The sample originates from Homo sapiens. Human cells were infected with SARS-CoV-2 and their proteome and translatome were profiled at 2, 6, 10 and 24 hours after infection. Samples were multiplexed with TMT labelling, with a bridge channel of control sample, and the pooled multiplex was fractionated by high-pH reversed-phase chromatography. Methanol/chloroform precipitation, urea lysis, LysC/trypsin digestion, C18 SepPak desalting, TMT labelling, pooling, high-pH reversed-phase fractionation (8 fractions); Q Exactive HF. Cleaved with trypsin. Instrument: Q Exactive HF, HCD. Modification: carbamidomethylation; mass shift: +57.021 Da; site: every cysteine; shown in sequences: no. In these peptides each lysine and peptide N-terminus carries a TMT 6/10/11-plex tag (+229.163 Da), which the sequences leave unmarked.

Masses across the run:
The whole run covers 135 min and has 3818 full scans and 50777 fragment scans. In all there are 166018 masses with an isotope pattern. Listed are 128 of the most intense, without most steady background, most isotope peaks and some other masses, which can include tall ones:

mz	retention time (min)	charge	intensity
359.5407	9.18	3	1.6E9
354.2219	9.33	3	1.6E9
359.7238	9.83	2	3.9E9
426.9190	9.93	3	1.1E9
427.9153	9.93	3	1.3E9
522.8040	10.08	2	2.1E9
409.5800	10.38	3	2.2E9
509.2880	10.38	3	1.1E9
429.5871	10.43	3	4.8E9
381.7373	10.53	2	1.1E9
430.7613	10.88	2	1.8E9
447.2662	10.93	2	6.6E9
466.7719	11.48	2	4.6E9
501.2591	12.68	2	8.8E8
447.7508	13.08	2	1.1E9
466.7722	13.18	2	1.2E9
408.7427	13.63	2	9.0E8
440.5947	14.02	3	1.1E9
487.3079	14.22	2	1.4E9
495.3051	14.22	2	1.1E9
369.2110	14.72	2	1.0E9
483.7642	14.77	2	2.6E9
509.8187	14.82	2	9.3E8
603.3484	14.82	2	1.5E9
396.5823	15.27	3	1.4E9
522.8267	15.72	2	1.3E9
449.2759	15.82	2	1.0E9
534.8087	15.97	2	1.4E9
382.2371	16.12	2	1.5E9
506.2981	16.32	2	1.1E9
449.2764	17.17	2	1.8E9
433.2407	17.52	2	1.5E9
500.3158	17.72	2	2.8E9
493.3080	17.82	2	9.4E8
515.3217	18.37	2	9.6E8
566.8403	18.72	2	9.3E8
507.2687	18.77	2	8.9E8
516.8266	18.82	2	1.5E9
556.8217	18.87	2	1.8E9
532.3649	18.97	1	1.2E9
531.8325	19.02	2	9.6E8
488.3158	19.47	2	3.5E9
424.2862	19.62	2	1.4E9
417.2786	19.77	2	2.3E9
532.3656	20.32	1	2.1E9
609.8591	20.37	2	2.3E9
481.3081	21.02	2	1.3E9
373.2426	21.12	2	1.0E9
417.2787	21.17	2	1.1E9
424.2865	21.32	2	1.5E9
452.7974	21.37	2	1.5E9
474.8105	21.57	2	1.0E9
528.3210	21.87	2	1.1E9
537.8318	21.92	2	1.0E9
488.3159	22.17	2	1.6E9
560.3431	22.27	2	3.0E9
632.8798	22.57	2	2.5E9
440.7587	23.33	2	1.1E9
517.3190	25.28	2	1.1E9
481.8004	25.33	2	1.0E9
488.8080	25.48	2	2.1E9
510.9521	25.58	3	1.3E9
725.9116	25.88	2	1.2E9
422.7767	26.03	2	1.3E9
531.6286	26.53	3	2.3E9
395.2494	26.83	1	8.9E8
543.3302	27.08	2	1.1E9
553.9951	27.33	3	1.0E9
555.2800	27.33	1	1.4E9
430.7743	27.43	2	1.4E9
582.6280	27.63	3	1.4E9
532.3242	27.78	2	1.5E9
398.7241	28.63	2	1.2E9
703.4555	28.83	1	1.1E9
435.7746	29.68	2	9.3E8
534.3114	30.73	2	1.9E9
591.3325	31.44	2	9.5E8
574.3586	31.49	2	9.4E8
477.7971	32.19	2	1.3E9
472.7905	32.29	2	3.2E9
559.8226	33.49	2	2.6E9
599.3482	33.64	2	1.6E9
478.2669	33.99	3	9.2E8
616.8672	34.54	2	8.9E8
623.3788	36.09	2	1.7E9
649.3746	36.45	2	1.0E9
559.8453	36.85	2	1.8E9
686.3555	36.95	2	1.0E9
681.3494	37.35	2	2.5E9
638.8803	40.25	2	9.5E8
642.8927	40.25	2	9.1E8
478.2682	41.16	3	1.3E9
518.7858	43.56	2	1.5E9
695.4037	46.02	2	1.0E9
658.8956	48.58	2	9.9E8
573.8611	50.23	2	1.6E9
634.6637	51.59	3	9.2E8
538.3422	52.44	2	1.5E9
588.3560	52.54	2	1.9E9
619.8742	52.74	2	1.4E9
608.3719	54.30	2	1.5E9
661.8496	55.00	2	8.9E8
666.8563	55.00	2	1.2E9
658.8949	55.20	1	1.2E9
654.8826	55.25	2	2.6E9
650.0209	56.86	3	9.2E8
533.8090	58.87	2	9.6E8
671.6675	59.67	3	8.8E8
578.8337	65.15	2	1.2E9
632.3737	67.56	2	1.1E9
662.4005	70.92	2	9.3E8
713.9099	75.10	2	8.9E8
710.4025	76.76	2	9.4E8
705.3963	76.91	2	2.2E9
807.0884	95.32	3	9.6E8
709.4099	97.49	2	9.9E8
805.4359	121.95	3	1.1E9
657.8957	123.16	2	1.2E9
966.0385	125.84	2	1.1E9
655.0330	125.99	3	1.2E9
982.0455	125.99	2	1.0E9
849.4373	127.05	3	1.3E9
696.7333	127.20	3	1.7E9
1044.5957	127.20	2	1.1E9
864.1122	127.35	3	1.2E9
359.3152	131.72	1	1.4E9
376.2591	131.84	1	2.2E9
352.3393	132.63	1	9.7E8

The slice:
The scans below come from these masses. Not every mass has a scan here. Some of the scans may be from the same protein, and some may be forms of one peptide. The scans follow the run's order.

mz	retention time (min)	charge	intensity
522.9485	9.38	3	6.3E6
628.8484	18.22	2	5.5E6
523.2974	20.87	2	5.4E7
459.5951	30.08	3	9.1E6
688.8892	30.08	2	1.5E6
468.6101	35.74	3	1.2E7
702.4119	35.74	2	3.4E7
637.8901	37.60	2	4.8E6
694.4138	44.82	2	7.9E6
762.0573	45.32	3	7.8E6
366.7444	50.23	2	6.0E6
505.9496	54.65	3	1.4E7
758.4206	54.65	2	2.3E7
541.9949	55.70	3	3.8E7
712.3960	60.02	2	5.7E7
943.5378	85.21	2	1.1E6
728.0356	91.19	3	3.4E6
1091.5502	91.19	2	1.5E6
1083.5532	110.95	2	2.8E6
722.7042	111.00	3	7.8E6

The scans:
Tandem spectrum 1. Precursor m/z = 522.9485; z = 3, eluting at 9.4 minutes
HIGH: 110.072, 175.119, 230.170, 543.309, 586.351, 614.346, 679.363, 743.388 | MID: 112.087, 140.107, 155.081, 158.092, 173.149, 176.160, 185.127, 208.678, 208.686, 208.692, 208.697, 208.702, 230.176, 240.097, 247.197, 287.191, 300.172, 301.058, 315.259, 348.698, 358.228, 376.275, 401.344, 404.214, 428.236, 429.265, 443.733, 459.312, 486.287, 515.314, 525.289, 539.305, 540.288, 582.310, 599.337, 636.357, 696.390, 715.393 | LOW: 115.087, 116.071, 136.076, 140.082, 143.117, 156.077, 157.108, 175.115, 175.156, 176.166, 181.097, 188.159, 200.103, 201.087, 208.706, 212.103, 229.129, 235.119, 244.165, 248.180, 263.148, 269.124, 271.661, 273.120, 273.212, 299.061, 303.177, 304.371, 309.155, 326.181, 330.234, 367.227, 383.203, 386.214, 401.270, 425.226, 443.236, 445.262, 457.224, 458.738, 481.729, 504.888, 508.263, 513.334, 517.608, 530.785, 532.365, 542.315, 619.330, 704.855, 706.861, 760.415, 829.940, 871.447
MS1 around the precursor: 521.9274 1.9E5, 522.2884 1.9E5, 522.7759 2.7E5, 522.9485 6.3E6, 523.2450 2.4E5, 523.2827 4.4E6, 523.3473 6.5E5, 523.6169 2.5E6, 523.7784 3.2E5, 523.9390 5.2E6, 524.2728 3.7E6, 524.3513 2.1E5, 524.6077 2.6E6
Peak annotations: 112.087 is R-NH3 immonium, 155.081 is int. PG, 157.108 is y1-H2O, 158.092 is y1-NH3, 175.119 is y1, 200.103 is int. AAG, 201.087 is int. AE, 212.103 is int. GPG, 230.170 is tag ion, 263.148 is y5-NH3++, 269.124 is int. GPGG, 271.661 is y5++, 287.191 is b1, 300.172 is y6++, 309.155 is int. PGPG, 330.234 is a2, 348.698 is y7++, 358.228 is b2, 401.270 is a3, 404.214 is y8-NH3++, 428.236 is y4-NH3, 429.265 is b3, 445.262 is y4, 486.287 is b4, 515.314 is a5, 542.315 is y5, 543.309 is b5, 582.310 is y6-NH3, 586.351 is a6, 599.337 is y6, 614.346 is b6, 679.363 is y7-NH3, 696.390 is y7, 715.393 is a7, 743.388 is b7, 871.447 is b8
Hits:
#1 GAAGGAEQPGPGGRR (confident)

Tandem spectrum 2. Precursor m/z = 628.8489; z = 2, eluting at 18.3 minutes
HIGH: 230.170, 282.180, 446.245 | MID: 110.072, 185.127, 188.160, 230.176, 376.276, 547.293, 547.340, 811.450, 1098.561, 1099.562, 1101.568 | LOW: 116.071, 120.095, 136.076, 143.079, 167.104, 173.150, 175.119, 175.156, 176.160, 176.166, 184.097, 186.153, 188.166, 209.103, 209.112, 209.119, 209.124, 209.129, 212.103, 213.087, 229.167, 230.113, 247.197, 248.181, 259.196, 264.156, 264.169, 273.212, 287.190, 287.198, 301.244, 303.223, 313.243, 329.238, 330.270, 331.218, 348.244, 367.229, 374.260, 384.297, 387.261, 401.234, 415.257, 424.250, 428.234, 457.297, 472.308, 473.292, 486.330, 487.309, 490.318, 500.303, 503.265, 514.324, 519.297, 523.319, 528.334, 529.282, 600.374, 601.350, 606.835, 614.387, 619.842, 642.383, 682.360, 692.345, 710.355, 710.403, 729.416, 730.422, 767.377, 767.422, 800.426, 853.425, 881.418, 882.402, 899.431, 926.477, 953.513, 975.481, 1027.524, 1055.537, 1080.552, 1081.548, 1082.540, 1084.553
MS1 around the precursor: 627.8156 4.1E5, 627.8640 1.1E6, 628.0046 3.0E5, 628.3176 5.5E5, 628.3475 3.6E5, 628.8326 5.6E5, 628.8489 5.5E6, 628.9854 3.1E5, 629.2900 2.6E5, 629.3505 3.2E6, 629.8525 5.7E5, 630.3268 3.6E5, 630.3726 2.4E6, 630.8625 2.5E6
Peak annotations: 136.076 is Y immonium, 230.170 is tag ion, 303.223 is a1, 331.218 is b1, 376.276 is y1, 428.234 is b2-H2O, 446.245 is b2, 472.308 is y2-H2O, 473.292 is y2-NH3, 490.318 is y2, 519.297 is a3, 529.282 is b3-H2O, 547.293 is b3, 547.340 is y3, 619.842 is prec-H2O++, 682.360 is a4, 692.345 is b4-H2O, 710.355 is b4, 710.403 is y4, 767.377 is b5, 811.450 is y5, 853.425 is a6, 881.418 is b6, 926.477 is y6
Hits:
#1 TDTYGNK (confident)

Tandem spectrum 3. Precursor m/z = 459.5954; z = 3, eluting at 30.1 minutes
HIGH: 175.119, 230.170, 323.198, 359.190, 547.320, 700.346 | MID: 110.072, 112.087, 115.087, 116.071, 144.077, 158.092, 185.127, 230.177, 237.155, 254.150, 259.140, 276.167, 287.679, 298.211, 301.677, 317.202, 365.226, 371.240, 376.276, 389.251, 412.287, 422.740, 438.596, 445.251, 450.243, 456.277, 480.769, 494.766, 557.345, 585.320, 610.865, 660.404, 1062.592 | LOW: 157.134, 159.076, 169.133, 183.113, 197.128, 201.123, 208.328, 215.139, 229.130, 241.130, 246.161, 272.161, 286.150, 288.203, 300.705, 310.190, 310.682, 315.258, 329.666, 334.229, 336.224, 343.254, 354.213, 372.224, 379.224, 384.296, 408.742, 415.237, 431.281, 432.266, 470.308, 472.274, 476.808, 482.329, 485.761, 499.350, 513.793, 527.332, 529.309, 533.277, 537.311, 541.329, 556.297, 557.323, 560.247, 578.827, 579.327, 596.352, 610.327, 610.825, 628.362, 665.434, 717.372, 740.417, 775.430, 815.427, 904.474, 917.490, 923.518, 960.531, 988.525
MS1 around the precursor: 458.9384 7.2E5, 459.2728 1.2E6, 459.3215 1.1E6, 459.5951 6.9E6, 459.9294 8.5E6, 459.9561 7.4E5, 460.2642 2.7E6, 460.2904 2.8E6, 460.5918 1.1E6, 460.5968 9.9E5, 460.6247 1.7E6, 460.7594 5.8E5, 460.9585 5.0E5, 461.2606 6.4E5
Peak annotations: 112.087 is R-NH3 immonium, 157.134 is int. AL-CO, 158.092 is y1-NH3, 159.076 is int. SA, 175.119 is y1, 183.113 is int. LS-H2O, 185.127 is int. AL, 197.128 is int. LT-H2O, 201.123 is int. LS, 215.139 is int. LT, 230.170 is tag ion, 237.155 is b2++, 254.150 is int. LSA-H2O, 259.140 is y2-NH3, 272.161 is int. LSA, 276.167 is y2, 286.150 is int. RE, 301.677 is b3++, 317.202 is b1, 359.190 is b4++, 371.240 is y3-H2O, 372.224 is y3-NH3, 389.251 is y3, 450.243 is b6-H2O++, 456.277 is b2-NH3, 485.761 is b7-H2O++, 494.766 is b7++, 529.309 is y5-H2O, 547.320 is y5, 585.320 is b3-NH3, 660.404 is y6, 700.346 is b4-NH3, 717.372 is b4, 775.430 is y7, 904.474 is y8, 917.490 is b6, 960.531 is a7, 988.525 is b7
Hits:
#1 SREDLSALTR (confident)

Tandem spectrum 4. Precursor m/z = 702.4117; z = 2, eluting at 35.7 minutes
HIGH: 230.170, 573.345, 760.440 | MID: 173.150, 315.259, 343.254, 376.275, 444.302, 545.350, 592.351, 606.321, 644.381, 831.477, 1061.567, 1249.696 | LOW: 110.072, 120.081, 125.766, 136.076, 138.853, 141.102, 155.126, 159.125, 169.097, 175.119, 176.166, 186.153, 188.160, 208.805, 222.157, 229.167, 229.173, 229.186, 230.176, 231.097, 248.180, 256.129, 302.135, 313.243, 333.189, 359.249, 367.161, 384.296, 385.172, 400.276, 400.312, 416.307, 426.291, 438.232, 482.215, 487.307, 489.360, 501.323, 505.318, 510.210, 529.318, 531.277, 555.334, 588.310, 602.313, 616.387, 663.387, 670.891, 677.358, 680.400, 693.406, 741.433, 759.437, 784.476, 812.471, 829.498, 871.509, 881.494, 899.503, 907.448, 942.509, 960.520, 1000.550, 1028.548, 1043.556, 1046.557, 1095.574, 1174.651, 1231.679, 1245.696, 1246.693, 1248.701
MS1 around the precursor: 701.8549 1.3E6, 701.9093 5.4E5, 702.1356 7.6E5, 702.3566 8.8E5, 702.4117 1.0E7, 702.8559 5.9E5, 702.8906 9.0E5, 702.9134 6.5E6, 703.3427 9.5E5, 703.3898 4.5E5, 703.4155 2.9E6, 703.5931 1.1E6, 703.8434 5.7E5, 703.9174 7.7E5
Peak annotations: 141.102 is int. AP-CO, 169.097 is int. AP, 230.170 is tag ion, 231.097 is int. TE, 256.129 is int. PAS, 302.135 is int. TEA, 315.259 is a1, 343.254 is b1, 359.249 is y1-NH3, 376.275 is y1, 385.172 is int. PASE, 416.307 is a2, 426.291 is b2-H2O, 444.302 is b2, 487.307 is y2-H2O, 505.318 is y2, 545.350 is a3, 555.334 is b3-H2O, 573.345 is b3, 592.351 is y3, 616.387 is a4, 644.381 is b4, 663.387 is y4, 693.406 is prec-H2O++, 741.433 is b5, 760.440 is y5, 784.476 is a6, 812.471 is b6, 831.477 is y6, 871.509 is a7, 881.494 is b7-H2O, 899.503 is b7, 942.509 is y7-H2O, 960.520 is y7, 1000.550 is a8, 1028.548 is b8, 1043.556 is y8-H2O, 1061.567 is y8
Hits:
#1 ITEAPASEK (confident)

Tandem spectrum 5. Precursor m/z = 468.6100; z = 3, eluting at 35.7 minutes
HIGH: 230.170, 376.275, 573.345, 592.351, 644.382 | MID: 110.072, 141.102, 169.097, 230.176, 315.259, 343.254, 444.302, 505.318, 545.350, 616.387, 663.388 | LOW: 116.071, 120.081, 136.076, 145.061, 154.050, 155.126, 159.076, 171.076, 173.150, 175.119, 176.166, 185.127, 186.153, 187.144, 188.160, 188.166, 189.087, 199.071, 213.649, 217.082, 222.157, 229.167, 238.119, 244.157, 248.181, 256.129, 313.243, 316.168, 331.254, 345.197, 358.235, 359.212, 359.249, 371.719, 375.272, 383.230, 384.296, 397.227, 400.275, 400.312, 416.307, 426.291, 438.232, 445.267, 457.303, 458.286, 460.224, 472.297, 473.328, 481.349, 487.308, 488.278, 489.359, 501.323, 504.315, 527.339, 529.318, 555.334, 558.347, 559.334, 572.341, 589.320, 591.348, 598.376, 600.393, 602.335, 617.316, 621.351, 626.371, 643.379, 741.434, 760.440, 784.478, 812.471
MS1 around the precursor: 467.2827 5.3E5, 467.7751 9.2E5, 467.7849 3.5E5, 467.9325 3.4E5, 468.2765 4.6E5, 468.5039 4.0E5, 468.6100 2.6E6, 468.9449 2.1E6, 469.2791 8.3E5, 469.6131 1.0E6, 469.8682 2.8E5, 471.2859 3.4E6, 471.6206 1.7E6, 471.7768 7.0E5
The same neutral mass as scan 4, at another charge and at about the same time. The peaks in common include that scan's b4, b5, b6, y1, y2, y3, y4 and y5.
Peak annotations: 141.102 is int. AP-CO, 159.076 is int. AS, 169.097 is int. AP, 189.087 is int. SE-CO, 199.071 is int. SE-H2O, 217.082 is int. SE, 230.170 is tag ion, 238.119 is int. PAS-H2O, 244.157 is y2-H2O++, 256.129 is int. PAS, 315.259 is a1, 343.254 is b1, 359.249 is y1-NH3, 371.719 is y5-H2O++, 376.275 is y1, 416.307 is a2, 426.291 is b2-H2O, 444.302 is b2, 487.308 is y2-H2O, 505.318 is y2, 545.350 is a3, 555.334 is b3-H2O, 573.345 is b3, 592.351 is y3, 616.387 is a4, 626.371 is b4-H2O, 644.382 is b4, 663.388 is y4, 741.434 is b5, 760.440 is y5, 784.478 is a6, 812.471 is b6
Hits:
#1 ITEAPASEK (confident)

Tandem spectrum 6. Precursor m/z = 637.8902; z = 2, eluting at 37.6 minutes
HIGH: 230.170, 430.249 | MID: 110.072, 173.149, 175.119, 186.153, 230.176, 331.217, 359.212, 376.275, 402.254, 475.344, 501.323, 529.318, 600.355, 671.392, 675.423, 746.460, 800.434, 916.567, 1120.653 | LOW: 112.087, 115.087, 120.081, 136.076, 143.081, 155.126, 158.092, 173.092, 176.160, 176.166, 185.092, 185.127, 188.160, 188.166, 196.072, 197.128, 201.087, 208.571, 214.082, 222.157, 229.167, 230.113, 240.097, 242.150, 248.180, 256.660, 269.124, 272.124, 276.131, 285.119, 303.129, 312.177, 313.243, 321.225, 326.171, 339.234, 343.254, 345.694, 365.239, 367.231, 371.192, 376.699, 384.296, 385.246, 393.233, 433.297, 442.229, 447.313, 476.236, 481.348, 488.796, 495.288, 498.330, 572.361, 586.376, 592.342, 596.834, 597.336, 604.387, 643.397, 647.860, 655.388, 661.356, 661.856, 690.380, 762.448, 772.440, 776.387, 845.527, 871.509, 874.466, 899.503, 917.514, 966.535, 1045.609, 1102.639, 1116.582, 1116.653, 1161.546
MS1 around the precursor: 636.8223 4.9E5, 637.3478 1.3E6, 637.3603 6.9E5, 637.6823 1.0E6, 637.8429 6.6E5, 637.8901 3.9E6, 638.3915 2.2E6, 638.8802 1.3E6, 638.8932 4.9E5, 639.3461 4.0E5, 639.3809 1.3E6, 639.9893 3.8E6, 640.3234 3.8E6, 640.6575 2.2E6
Peak annotations: 115.087 is int. AA-CO, 143.081 is int. AA, 173.092 is int. AE-CO, 201.087 is int. AE, 230.170 is tag ion, 242.150 is int. AVA, 272.124 is int. AAE, 331.217 is a1, 359.212 is b1, 371.192 is int. VAAE, 376.275 is y1, 402.254 is a2, 430.249 is b2, 475.344 is y2, 501.323 is a3, 529.318 is b3, 572.361 is a4, 586.376 is y3-H2O, 600.355 is b4, 604.387 is y3, 643.397 is a5, 671.392 is b5, 675.423 is y4, 746.460 is y5, 772.440 is a6, 800.434 is b6, 845.527 is y6, 871.509 is a7, 899.503 is b7, 916.567 is y7
Hits:
#1 EAVAAEVK (confident)

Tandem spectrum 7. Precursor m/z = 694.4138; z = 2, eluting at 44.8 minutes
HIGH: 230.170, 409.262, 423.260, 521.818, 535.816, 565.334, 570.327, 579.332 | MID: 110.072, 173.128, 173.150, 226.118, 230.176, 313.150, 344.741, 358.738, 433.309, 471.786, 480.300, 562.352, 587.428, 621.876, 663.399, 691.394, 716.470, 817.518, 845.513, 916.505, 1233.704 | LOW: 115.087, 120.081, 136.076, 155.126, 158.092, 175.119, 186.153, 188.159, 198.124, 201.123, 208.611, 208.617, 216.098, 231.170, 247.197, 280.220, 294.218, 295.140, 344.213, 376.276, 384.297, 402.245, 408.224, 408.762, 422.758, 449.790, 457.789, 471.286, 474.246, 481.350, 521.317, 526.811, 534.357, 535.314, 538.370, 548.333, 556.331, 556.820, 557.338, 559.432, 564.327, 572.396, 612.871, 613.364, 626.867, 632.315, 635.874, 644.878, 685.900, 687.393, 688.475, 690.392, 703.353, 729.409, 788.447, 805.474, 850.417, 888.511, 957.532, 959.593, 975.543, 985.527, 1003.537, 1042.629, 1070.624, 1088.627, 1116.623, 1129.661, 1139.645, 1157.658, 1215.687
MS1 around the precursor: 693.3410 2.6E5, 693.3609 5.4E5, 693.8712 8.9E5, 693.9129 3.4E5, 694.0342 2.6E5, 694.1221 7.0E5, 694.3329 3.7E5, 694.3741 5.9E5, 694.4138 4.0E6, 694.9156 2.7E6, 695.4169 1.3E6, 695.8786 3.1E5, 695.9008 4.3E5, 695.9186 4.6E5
Peak annotations: 230.170 is tag ion, 231.170 is y2, 295.140 is int. PQS-H2O, 313.150 is int. PQS, 471.786 is b4++, 526.811 is b5-H2O++, 535.816 is b5++, 559.432 is a1, 570.327 is b6-H2O++, 579.332 is b6++, 587.428 is b1, 626.867 is b7-H2O++, 635.874 is b7++, 685.900 is prec-NH3++, 688.475 is a2, 716.470 is b2, 817.518 is a3, 845.513 is b3, 1042.629 is a5, 1070.624 is b5, 1129.661 is a6, 1139.645 is b6-H2O, 1157.658 is b6
Hits:
#1 KEEPQSIV (confident)

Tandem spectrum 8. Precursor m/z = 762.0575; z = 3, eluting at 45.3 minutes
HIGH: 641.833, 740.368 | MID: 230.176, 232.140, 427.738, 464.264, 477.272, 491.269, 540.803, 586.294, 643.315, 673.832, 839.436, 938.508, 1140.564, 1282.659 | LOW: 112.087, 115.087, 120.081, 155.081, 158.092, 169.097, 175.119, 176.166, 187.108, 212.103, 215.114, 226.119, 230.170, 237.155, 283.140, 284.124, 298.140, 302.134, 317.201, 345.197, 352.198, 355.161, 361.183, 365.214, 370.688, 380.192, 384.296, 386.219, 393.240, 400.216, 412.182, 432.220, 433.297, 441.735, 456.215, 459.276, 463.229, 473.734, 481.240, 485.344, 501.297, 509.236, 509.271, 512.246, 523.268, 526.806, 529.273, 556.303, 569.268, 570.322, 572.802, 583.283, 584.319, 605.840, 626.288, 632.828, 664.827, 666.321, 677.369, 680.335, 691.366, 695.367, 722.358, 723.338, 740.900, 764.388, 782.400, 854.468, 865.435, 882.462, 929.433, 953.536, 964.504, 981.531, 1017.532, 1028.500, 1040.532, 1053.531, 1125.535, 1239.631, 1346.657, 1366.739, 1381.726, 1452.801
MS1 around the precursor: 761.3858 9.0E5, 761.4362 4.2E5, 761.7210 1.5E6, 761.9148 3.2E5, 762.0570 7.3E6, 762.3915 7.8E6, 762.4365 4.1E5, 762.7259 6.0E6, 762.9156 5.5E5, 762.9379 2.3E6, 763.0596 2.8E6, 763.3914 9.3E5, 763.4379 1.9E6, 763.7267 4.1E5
Peak annotations: 112.087 is R-NH3 immonium, 155.081 is int. PG, 158.092 is y1-NH3, 169.097 is int. PA, 175.119 is y1, 187.108 is int. VS, 212.103 is int. PGG, 215.114 is y2-NH3, 226.119 is int. GPA, 230.170 is tag ion, 232.140 is y2, 283.140 is int. GGPA, 284.124 is int. VSD-H2O, 298.140 is int. PAE, 302.134 is int. VSD, 317.201 is a1, 345.197 is b1, 355.161 is int. GPAE, 361.183 is y3, 370.688 is y8++, 380.192 is int. PGGPA, 400.216 is b6++, 432.220 is y4, 473.734 is b7++, 501.297 is b2, 509.236 is int. PGGPAE, 512.246 is y5-NH3, 523.268 is b8++, 529.273 is y5, 569.268 is y6-NH3, 572.802 is b9++, 586.294 is y6, 626.288 is y7-NH3, 643.315 is y7, 664.827 is b11-H2O++, 673.832 is b11++, 695.367 is b5-NH3, 722.358 is y8-H2O, 723.338 is y8-NH3, 740.368 is y8, 764.388 is b13-NH3++, 782.400 is b6-NH3, 839.436 is y9, 882.462 is b7-CH4SO, 929.433 is b7-NH3, 938.508 is y10, 981.531 is b8-CH4SO, 1028.500 is b8-NH3, 1053.531 is y11, 1140.564 is y12, 1239.631 is y13, 1282.659 is b11-CH4SO, 1346.657 is b11, 1381.726 is b12-CH4SO
Hits:
#1 DRPGGSM(ox)VVSDVVPGGPAEGR (confident)

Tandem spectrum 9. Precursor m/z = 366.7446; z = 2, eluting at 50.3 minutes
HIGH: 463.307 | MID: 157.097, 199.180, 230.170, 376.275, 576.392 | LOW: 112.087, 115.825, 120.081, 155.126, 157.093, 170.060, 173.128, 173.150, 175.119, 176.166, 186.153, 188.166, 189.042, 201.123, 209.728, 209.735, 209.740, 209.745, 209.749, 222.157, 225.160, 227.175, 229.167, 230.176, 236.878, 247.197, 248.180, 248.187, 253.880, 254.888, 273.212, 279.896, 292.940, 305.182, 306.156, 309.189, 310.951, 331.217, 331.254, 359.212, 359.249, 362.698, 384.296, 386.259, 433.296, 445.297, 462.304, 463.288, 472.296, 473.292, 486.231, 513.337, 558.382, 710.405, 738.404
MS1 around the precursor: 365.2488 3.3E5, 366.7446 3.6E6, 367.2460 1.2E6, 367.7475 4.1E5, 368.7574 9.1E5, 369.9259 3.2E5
Peak annotations: no ion series assigned
Hits: unknown

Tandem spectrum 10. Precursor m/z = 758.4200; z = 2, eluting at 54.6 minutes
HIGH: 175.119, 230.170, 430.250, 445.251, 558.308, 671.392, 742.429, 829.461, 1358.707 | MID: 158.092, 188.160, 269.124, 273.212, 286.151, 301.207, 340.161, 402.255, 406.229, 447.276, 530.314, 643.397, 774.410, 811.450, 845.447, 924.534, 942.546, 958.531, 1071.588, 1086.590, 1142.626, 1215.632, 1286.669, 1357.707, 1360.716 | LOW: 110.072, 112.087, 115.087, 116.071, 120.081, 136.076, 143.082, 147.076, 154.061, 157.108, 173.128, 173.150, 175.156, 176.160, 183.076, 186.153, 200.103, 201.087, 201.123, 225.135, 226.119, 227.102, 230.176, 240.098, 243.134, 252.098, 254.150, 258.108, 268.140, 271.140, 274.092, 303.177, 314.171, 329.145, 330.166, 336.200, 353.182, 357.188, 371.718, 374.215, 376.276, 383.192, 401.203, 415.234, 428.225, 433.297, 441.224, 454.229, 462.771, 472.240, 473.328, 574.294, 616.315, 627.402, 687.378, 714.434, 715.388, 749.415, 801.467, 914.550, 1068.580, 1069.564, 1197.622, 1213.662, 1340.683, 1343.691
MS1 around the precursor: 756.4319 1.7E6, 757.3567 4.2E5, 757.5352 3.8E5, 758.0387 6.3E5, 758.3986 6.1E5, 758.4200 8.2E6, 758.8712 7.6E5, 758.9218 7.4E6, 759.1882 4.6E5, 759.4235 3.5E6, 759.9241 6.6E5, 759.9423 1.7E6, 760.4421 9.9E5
Peak annotations: 112.087 is R-NH3 immonium, 115.087 is int. AA-CO, 143.082 is int. AA, 157.108 is y1-H2O, 158.092 is y1-NH3, 173.128 is int. SL-CO, 175.119 is y1, 183.076 is int. EA-H2O, 200.103 is int. AQ, 201.087 is int. EA, 201.123 is int. SL, 230.170 is tag ion, 240.098 is int. EQ-H2O, 243.134 is int. LE, 258.108 is int. EQ, 271.140 is int. AAQ, 273.212 is a1, 286.151 is y2-NH3, 301.207 is b1, 303.177 is y2, 314.171 is int. LEA, 330.166 is int. SLE, 357.188 is y3-NH3, 374.215 is y3, 401.203 is int. ASLE, 402.255 is a2, 428.225 is y4-NH3, 430.250 is b2, 445.251 is y4, 530.314 is a3, 558.308 is b3, 574.294 is y5, 643.397 is a4, 671.392 is b4, 687.378 is y6, 714.434 is a5, 742.429 is b5, 749.415 is prec-H2O++, 774.410 is y7, 801.467 is a6, 811.450 is b6-H2O, 829.461 is b6, 845.447 is y8, 914.550 is a7, 924.534 is b7-H2O, 942.546 is b7, 958.531 is y9, 1068.580 is y10-H2O, 1069.564 is y10-NH3, 1071.588 is b8, 1086.590 is y10, 1142.626 is b9, 1197.622 is y11-H2O, 1213.662 is b10, 1215.632 is y11
Hits:
#1 AEQLASLEAAQR (confident)

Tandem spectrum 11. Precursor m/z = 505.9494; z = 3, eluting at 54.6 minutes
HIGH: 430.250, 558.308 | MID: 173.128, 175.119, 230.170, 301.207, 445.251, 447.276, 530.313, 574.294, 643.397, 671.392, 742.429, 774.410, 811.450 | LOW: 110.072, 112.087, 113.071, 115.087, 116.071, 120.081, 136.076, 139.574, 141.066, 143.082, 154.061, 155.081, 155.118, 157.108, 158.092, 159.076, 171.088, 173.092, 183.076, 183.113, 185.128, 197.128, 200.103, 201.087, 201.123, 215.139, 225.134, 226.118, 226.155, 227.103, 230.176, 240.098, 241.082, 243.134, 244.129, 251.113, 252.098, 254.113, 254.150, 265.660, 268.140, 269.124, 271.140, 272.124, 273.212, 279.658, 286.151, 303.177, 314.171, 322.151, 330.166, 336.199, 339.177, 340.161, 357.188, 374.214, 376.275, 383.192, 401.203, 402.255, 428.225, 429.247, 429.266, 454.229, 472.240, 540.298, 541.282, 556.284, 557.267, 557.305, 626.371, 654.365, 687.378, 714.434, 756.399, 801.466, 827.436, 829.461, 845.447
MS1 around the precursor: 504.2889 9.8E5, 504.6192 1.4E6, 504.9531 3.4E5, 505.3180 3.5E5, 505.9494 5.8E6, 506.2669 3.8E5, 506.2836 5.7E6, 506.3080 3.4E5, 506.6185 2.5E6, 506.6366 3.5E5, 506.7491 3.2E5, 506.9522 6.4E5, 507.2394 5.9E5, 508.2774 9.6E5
The same neutral mass as scan 10, at another charge and at about the same time. Recurring here: that scan's y1, y2, y3, y4, y5, y6, y7 and y8.
Peak annotations: 112.087 is R-NH3 immonium, 115.087 is int. AA-CO, 141.066 is int. AS-H2O, 143.082 is int. AA, 157.108 is y1-H2O, 158.092 is y1-NH3, 159.076 is int. AS, 173.092 is int. EA-CO, 173.128 is int. SL-CO, 175.119 is y1, 183.076 is int. EA-H2O, 183.113 is int. SL-H2O, 185.128 is int. LA, 200.103 is int. AQ, 201.087 is int. EA, 201.123 is int. SL, 215.139 is int. LE-CO, 230.170 is tag ion, 243.134 is int. LE, 254.113 is int. EAA-H2O, 271.140 is int. AAQ, 272.124 is int. EAA, 273.212 is a1, 286.151 is y2-NH3, 301.207 is b1, 303.177 is y2, 314.171 is int. LEA, 330.166 is int. SLE, 357.188 is y3-NH3, 374.214 is y3, 401.203 is int. ASLE, 402.255 is a2, 428.225 is y4-NH3, 430.250 is b2, 445.251 is y4, 530.313 is a3, 540.298 is b3-H2O, 541.282 is b3-NH3, 556.284 is y5-H2O, 557.267 is y5-NH3, 558.308 is b3, 574.294 is y5, 643.397 is a4, 654.365 is b4-NH3, 671.392 is b4, 687.378 is y6, 714.434 is a5, 742.429 is b5, 756.399 is y7-H2O, 774.410 is y7, 801.466 is a6, 811.450 is b6-H2O, 827.436 is y8-H2O, 829.461 is b6, 845.447 is y8
Hits:
#1 AEQLASLEAAQR (confident)

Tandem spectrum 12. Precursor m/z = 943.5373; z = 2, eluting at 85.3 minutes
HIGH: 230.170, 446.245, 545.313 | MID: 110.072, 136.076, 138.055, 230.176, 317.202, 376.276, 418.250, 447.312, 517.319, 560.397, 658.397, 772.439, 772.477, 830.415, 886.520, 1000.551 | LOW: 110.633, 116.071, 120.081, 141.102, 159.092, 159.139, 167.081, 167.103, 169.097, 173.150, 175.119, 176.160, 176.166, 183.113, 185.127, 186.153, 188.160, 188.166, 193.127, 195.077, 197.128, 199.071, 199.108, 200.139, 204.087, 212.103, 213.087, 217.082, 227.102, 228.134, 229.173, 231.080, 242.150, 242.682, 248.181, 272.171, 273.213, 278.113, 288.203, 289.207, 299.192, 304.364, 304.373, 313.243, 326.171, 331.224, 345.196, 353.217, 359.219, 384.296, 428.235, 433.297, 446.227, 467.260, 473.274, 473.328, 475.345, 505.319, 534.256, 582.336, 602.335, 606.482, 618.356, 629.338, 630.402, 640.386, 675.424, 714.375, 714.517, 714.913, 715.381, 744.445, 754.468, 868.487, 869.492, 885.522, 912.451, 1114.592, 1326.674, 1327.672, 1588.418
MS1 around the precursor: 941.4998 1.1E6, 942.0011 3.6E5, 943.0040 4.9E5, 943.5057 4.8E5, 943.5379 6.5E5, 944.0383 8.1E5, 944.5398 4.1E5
Peak annotations: 185.127 is int. LA, 200.139 is int. LN-CO, 212.103 is int. NP, 213.087 is int. PD, 228.134 is int. LN, 230.170 is tag ion, 289.207 is a1, 317.202 is b1, 326.171 is int. PDL, 376.276 is y1, 418.250 is a2, 428.235 is b2-H2O, 446.245 is b2, 447.312 is y2, 517.319 is a3, 545.313 is b3, 560.397 is y3, 630.402 is a4, 640.386 is b4-H2O, 658.397 is b4, 675.424 is y4, 744.445 is a5, 754.468 is y5-H2O, 772.439 is b5, 772.477 is y5, 869.492 is y6-NH3, 885.522 is b6, 886.520 is y6, 1000.551 is b7, 1114.592 is b8, 1326.674 is b10, 1327.672 is b10 13C
Hits:
#1 SEVLNIDNPDLAK (confident)

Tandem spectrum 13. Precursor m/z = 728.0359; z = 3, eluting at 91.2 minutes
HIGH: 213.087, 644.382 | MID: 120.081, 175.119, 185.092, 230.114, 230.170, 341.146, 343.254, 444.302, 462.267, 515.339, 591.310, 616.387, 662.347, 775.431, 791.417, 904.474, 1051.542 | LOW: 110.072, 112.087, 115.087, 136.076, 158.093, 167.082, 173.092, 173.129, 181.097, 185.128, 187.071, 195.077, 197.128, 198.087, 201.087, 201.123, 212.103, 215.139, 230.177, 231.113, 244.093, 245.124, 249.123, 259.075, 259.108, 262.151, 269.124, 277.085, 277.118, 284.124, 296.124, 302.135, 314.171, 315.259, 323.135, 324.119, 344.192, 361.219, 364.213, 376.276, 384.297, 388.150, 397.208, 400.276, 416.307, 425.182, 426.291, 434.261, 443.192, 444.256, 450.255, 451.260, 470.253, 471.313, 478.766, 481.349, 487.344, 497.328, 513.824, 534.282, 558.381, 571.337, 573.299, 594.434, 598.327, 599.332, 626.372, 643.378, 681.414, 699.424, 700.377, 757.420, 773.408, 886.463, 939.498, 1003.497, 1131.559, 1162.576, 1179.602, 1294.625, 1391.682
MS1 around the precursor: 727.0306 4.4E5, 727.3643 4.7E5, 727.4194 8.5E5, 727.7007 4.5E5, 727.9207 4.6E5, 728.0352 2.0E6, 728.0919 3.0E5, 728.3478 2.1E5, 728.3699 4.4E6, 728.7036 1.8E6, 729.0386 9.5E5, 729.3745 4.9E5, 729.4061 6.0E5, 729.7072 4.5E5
Peak annotations: 112.087 is R-NH3 immonium, 120.081 is F immonium, 158.093 is y1-NH3, 173.092 is int. TA, 173.129 is int. TV-CO, 175.119 is y1, 185.092 is int. PD-CO, 185.128 is int. IA, 201.087 is int. AE, 201.123 is int. TV, 213.087 is int. PD, 230.170 is tag ion, 244.093 is int. DQ, 245.124 is y2-NH3, 249.123 is int. FE-CO, 259.075 is int. EM(ox)-H2O, 259.108 is int. FE-H2O, 262.151 is y2, 277.085 is int. EM(ox), 277.118 is int. FE, 284.124 is int. TAE-H2O, 302.135 is int. TAE, 314.171 is int. EIA, 315.259 is a1, 341.146 is int. PDQ, 343.254 is b1, 344.192 is y3-NH3, 361.219 is y3, 416.307 is a2, 426.291 is b2-H2O, 444.256 is y4-H2O, 444.302 is b2, 462.267 is y4, 487.344 is a3, 497.328 is b3-H2O, 515.339 is b3, 573.299 is y5-H2O, 591.310 is y5, 616.387 is a4, 626.372 is b4-H2O, 644.382 is b4, 662.347 is y6, 757.420 is y7-H2O, 773.408 is b5-H2O, 775.431 is y7, 791.417 is b5, 886.463 is y8-H2O, 904.474 is y8, 939.498 is b7-CH4SO, 1003.497 is b7, 1051.542 is y9, 1131.559 is b8, 1162.576 is y10-NH3, 1179.602 is y10, 1294.625 is y11, 1391.682 is y12
Hits:
#1 LTAEM(ox)PDQFEIAETVSR (confident)

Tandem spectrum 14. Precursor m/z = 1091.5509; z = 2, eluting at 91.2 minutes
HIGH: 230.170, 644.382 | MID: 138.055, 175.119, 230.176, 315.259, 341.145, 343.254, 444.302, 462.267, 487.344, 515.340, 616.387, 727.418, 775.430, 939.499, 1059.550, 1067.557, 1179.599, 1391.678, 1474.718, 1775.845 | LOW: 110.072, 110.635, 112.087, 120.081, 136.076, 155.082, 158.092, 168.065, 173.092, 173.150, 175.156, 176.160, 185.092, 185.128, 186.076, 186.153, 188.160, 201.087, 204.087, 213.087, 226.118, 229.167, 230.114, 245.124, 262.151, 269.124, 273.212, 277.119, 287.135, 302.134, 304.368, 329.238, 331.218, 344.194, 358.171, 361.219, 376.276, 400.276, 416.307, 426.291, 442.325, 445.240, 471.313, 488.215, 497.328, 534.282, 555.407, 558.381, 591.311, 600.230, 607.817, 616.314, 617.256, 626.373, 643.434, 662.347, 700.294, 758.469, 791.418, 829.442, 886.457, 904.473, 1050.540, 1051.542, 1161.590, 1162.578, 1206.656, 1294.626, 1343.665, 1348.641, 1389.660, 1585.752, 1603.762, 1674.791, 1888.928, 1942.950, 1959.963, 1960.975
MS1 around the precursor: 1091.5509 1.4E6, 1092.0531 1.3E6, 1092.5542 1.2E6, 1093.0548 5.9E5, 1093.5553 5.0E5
The same neutral mass as scan 13, at another charge and at about the same time. Shared peaks include scan 13's y5, y6, y7, y8, y9, y10, y11 and y12.
Peak annotations: 112.087 is R-NH3 immonium, 120.081 is F immonium, 155.082 is int. TA-H2O, 158.092 is y1-NH3, 173.092 is int. TA, 175.119 is y1, 185.092 is int. PD-CO, 185.128 is int. IA, 201.087 is int. AE, 213.087 is int. PD, 230.170 is tag ion, 245.124 is y2-NH3, 262.151 is y2, 277.119 is int. FE, 302.134 is int. TAE, 315.259 is a1, 341.145 is int. PDQ, 343.254 is b1, 344.194 is y3-NH3, 361.219 is y3, 416.307 is a2, 426.291 is b2-H2O, 444.302 is b2, 445.240 is y4-NH3, 462.267 is y4, 487.344 is a3, 488.215 is int. PDQF, 497.328 is b3-H2O, 515.340 is b3, 591.311 is y5, 616.387 is a4, 617.256 is int. PDQFE, 626.373 is b4-H2O, 644.382 is b4, 662.347 is y6, 727.418 is b5-CH4SO, 775.430 is y7, 791.418 is b5, 886.457 is y8-H2O, 904.473 is y8, 939.499 is b7-CH4SO, 1051.542 is y9, 1059.550 is prec-CH4SO++, 1067.557 is b8-CH4SO, 1161.590 is y10-H2O, 1162.578 is y10-NH3, 1179.599 is y10, 1294.626 is y11, 1343.665 is b10-CH4SO, 1389.660 is b10-H2O, 1391.678 is y12, 1474.718 is y13-CH4SO, 1603.762 is y14-CH4SO, 1674.791 is y15-CH4SO, 1775.845 is y16-CH4SO
Hits:
#1 LTAEM(ox)PDQFEIAETVSR (confident)

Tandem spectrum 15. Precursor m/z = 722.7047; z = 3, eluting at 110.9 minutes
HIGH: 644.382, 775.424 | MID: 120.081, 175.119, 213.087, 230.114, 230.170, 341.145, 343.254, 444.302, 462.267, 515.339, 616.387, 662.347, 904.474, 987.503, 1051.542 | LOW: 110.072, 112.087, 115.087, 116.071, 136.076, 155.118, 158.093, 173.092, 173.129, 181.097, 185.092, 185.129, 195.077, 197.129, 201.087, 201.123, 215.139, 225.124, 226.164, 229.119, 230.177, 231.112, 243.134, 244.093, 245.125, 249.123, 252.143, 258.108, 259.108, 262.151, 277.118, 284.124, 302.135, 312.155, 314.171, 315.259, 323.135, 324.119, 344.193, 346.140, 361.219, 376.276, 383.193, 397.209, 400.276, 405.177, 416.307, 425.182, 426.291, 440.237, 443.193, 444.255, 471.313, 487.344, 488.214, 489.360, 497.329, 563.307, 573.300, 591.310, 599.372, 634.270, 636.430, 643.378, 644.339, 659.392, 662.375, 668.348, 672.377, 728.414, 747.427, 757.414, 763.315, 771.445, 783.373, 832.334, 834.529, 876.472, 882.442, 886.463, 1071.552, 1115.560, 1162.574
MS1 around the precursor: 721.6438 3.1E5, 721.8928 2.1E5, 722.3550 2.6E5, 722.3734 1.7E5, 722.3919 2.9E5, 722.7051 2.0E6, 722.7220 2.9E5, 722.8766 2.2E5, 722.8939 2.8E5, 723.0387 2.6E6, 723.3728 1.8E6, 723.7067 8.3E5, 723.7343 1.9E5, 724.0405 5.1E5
Against scan 13, the neutral mass is about 15.99 Da lighter. Shared peaks include scan 13's y1, y2, y3, y4, y5, y6, y8 and y9. Shifted by that mass: that scan's b5 to 775.424, b7 to 987.503, b8 to 1115.560.
Peak annotations: 112.087 is R-NH3 immonium, 120.081 is F immonium, 158.093 is y1-NH3, 173.092 is int. TA, 173.129 is int. TV-CO, 175.119 is y1, 185.092 is int. PD-CO, 185.129 is int. IA, 201.087 is int. AE, 201.123 is int. TV, 213.087 is int. PD, 215.139 is int. EI-CO, 225.124 is int. EI-H2O, 230.170 is tag ion, 243.134 is int. EI, 244.093 is int. DQ, 245.125 is y2-NH3, 249.123 is int. FE-CO, 259.108 is int. FE-H2O, 262.151 is y2, 277.118 is int. FE, 284.124 is int. TAE-H2O, 302.135 is int. TAE, 314.171 is int. EIA, 315.259 is a1, 341.145 is int. PDQ, 343.254 is b1, 344.193 is y3-NH3, 361.219 is y3, 405.177 is int. QFE, 416.307 is a2, 426.291 is b2-H2O, 444.255 is y4-H2O, 444.302 is b2, 462.267 is y4, 487.344 is a3, 488.214 is int. PDQF, 497.329 is b3-H2O, 515.339 is b3, 573.300 is y5-H2O, 591.310 is y5, 616.387 is a4, 644.339 is y6-H2O, 644.382 is b4, 662.347 is y6, 747.427 is a5, 757.414 is b5-H2O, 775.424 is b5, 886.463 is y8-H2O, 904.474 is y8, 987.503 is b7, 1051.542 is y9, 1115.560 is b8, 1162.574 is y10-NH3
Hits:
#1 LTAEMPDQFEIAETVSR (confident)

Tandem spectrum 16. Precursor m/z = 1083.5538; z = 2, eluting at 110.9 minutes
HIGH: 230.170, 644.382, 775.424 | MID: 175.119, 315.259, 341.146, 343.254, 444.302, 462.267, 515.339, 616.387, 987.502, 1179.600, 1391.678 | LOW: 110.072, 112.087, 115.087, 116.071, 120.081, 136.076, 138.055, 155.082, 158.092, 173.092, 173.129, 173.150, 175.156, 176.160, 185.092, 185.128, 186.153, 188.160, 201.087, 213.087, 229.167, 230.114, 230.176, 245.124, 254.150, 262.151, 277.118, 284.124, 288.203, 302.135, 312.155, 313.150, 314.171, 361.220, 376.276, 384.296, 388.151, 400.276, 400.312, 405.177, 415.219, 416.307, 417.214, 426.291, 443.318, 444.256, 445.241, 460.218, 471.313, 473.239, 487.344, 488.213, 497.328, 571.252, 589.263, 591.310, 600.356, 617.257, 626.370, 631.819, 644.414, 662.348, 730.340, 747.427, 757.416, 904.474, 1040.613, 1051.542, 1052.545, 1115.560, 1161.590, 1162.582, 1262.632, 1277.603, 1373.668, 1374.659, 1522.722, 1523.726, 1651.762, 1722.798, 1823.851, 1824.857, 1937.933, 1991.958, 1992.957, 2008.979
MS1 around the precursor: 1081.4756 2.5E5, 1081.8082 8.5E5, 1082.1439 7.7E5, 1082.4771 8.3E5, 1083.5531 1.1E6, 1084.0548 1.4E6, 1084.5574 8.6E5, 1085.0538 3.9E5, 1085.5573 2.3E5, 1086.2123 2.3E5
Same neutral mass as scan 15, at another charge and at about the same time. Recurring here: that scan's y1, y2, y3, y4, y5, y6, y8 and y9.
Peak annotations: 112.087 is R-NH3 immonium, 120.081 is F immonium, 155.082 is int. TA-H2O, 158.092 is y1-NH3, 173.092 is int. TA, 175.119 is y1, 185.092 is int. PD-CO, 185.128 is int. IA, 201.087 is int. AE, 213.087 is int. PD, 230.170 is tag ion, 245.124 is y2-NH3, 262.151 is y2, 277.118 is int. FE, 284.124 is int. TAE-H2O, 302.135 is int. TAE, 314.171 is int. EIA, 315.259 is a1, 341.146 is int. PDQ, 343.254 is b1, 361.220 is y3, 405.177 is int. QFE, 415.219 is int. IAET, 416.307 is a2, 426.291 is b2-H2O, 444.256 is y4-H2O, 444.302 is b2, 445.241 is y4-NH3, 462.267 is y4, 487.344 is a3, 488.213 is int. PDQF, 497.328 is b3-H2O, 515.339 is b3, 591.310 is y5, 616.387 is a4, 617.257 is int. PDQFE, 626.370 is b4-H2O, 644.382 is b4, 662.348 is y6, 730.340 is int. PDQFEI, 747.427 is a5, 757.416 is b5-H2O, 775.424 is b5, 904.474 is y8, 987.502 is b7, 1051.542 is y9, 1052.545 is y9 13C, 1115.560 is b8, 1161.590 is y10-H2O, 1162.582 is y10-NH3, 1179.600 is y10, 1262.632 is b9, 1277.603 is y11-NH3, 1373.668 is b10-H2O, 1374.659 is b10-H2O 13C, 1391.678 is b10, 1522.722 is y13, 1523.726 is y13 13C, 1651.762 is y14, 1722.798 is y15, 1823.851 is y16, 1824.857 is y16 13C
Hits:
#1 LTAEMPDQFEIAETVSR (confident)

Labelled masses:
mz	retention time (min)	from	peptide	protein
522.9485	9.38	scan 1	GAAGGAEQPGPGGRR	PCYT2
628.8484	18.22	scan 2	TDTYGNK	TYW5
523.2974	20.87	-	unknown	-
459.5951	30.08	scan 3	SREDLSALTR	TJP3
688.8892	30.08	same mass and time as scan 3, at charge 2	SREDLSALTR	TJP3
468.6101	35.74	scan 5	ITEAPASEK	HMGN5
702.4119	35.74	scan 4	ITEAPASEK	HMGN5
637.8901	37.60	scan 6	EAVAAEVK	HMGN5
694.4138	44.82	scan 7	KEEPQSIV	HMGN5
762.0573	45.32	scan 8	DRPGGSM(ox)VVSDVVPGGPAEGR	TJP3
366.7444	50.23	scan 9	unknown	-
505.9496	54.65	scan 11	AEQLASLEAAQR	TJP3
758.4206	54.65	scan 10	AEQLASLEAAQR	TJP3
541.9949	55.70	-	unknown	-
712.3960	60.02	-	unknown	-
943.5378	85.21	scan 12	SEVLNIDNPDLAK	TYW5
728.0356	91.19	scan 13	LTAEM(ox)PDQFEIAETVSR	TJP3
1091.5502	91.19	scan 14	LTAEM(ox)PDQFEIAETVSR	TJP3
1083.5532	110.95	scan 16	LTAEMPDQFEIAETVSR	TJP3
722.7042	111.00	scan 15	LTAEMPDQFEIAETVSR	TJP3

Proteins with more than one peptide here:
- Scans 2 and 12: 2 peptides of tRNA wybutosine-synthesizing protein 5 (TYW5, A2RUC4). These scans cover residues 195-207 and 261-267 of its 315 residues.
- Scans 3, 8, 10, 11, 13, 14, 15 and 16: 4 peptides of Tight junction protein ZO-3 (TJP3, O95049). These scans cover residues 31-51, 545-556, 591-600 and 635-651 of its 919 residues.
- Scans 4, 5, 6 and 7: 3 peptides of High mobility group nucleosome-binding domain-containing protein 5 (HMGN5, P82970). These scans cover residues 87-95, 117-124 and 275-282 of its 282 residues.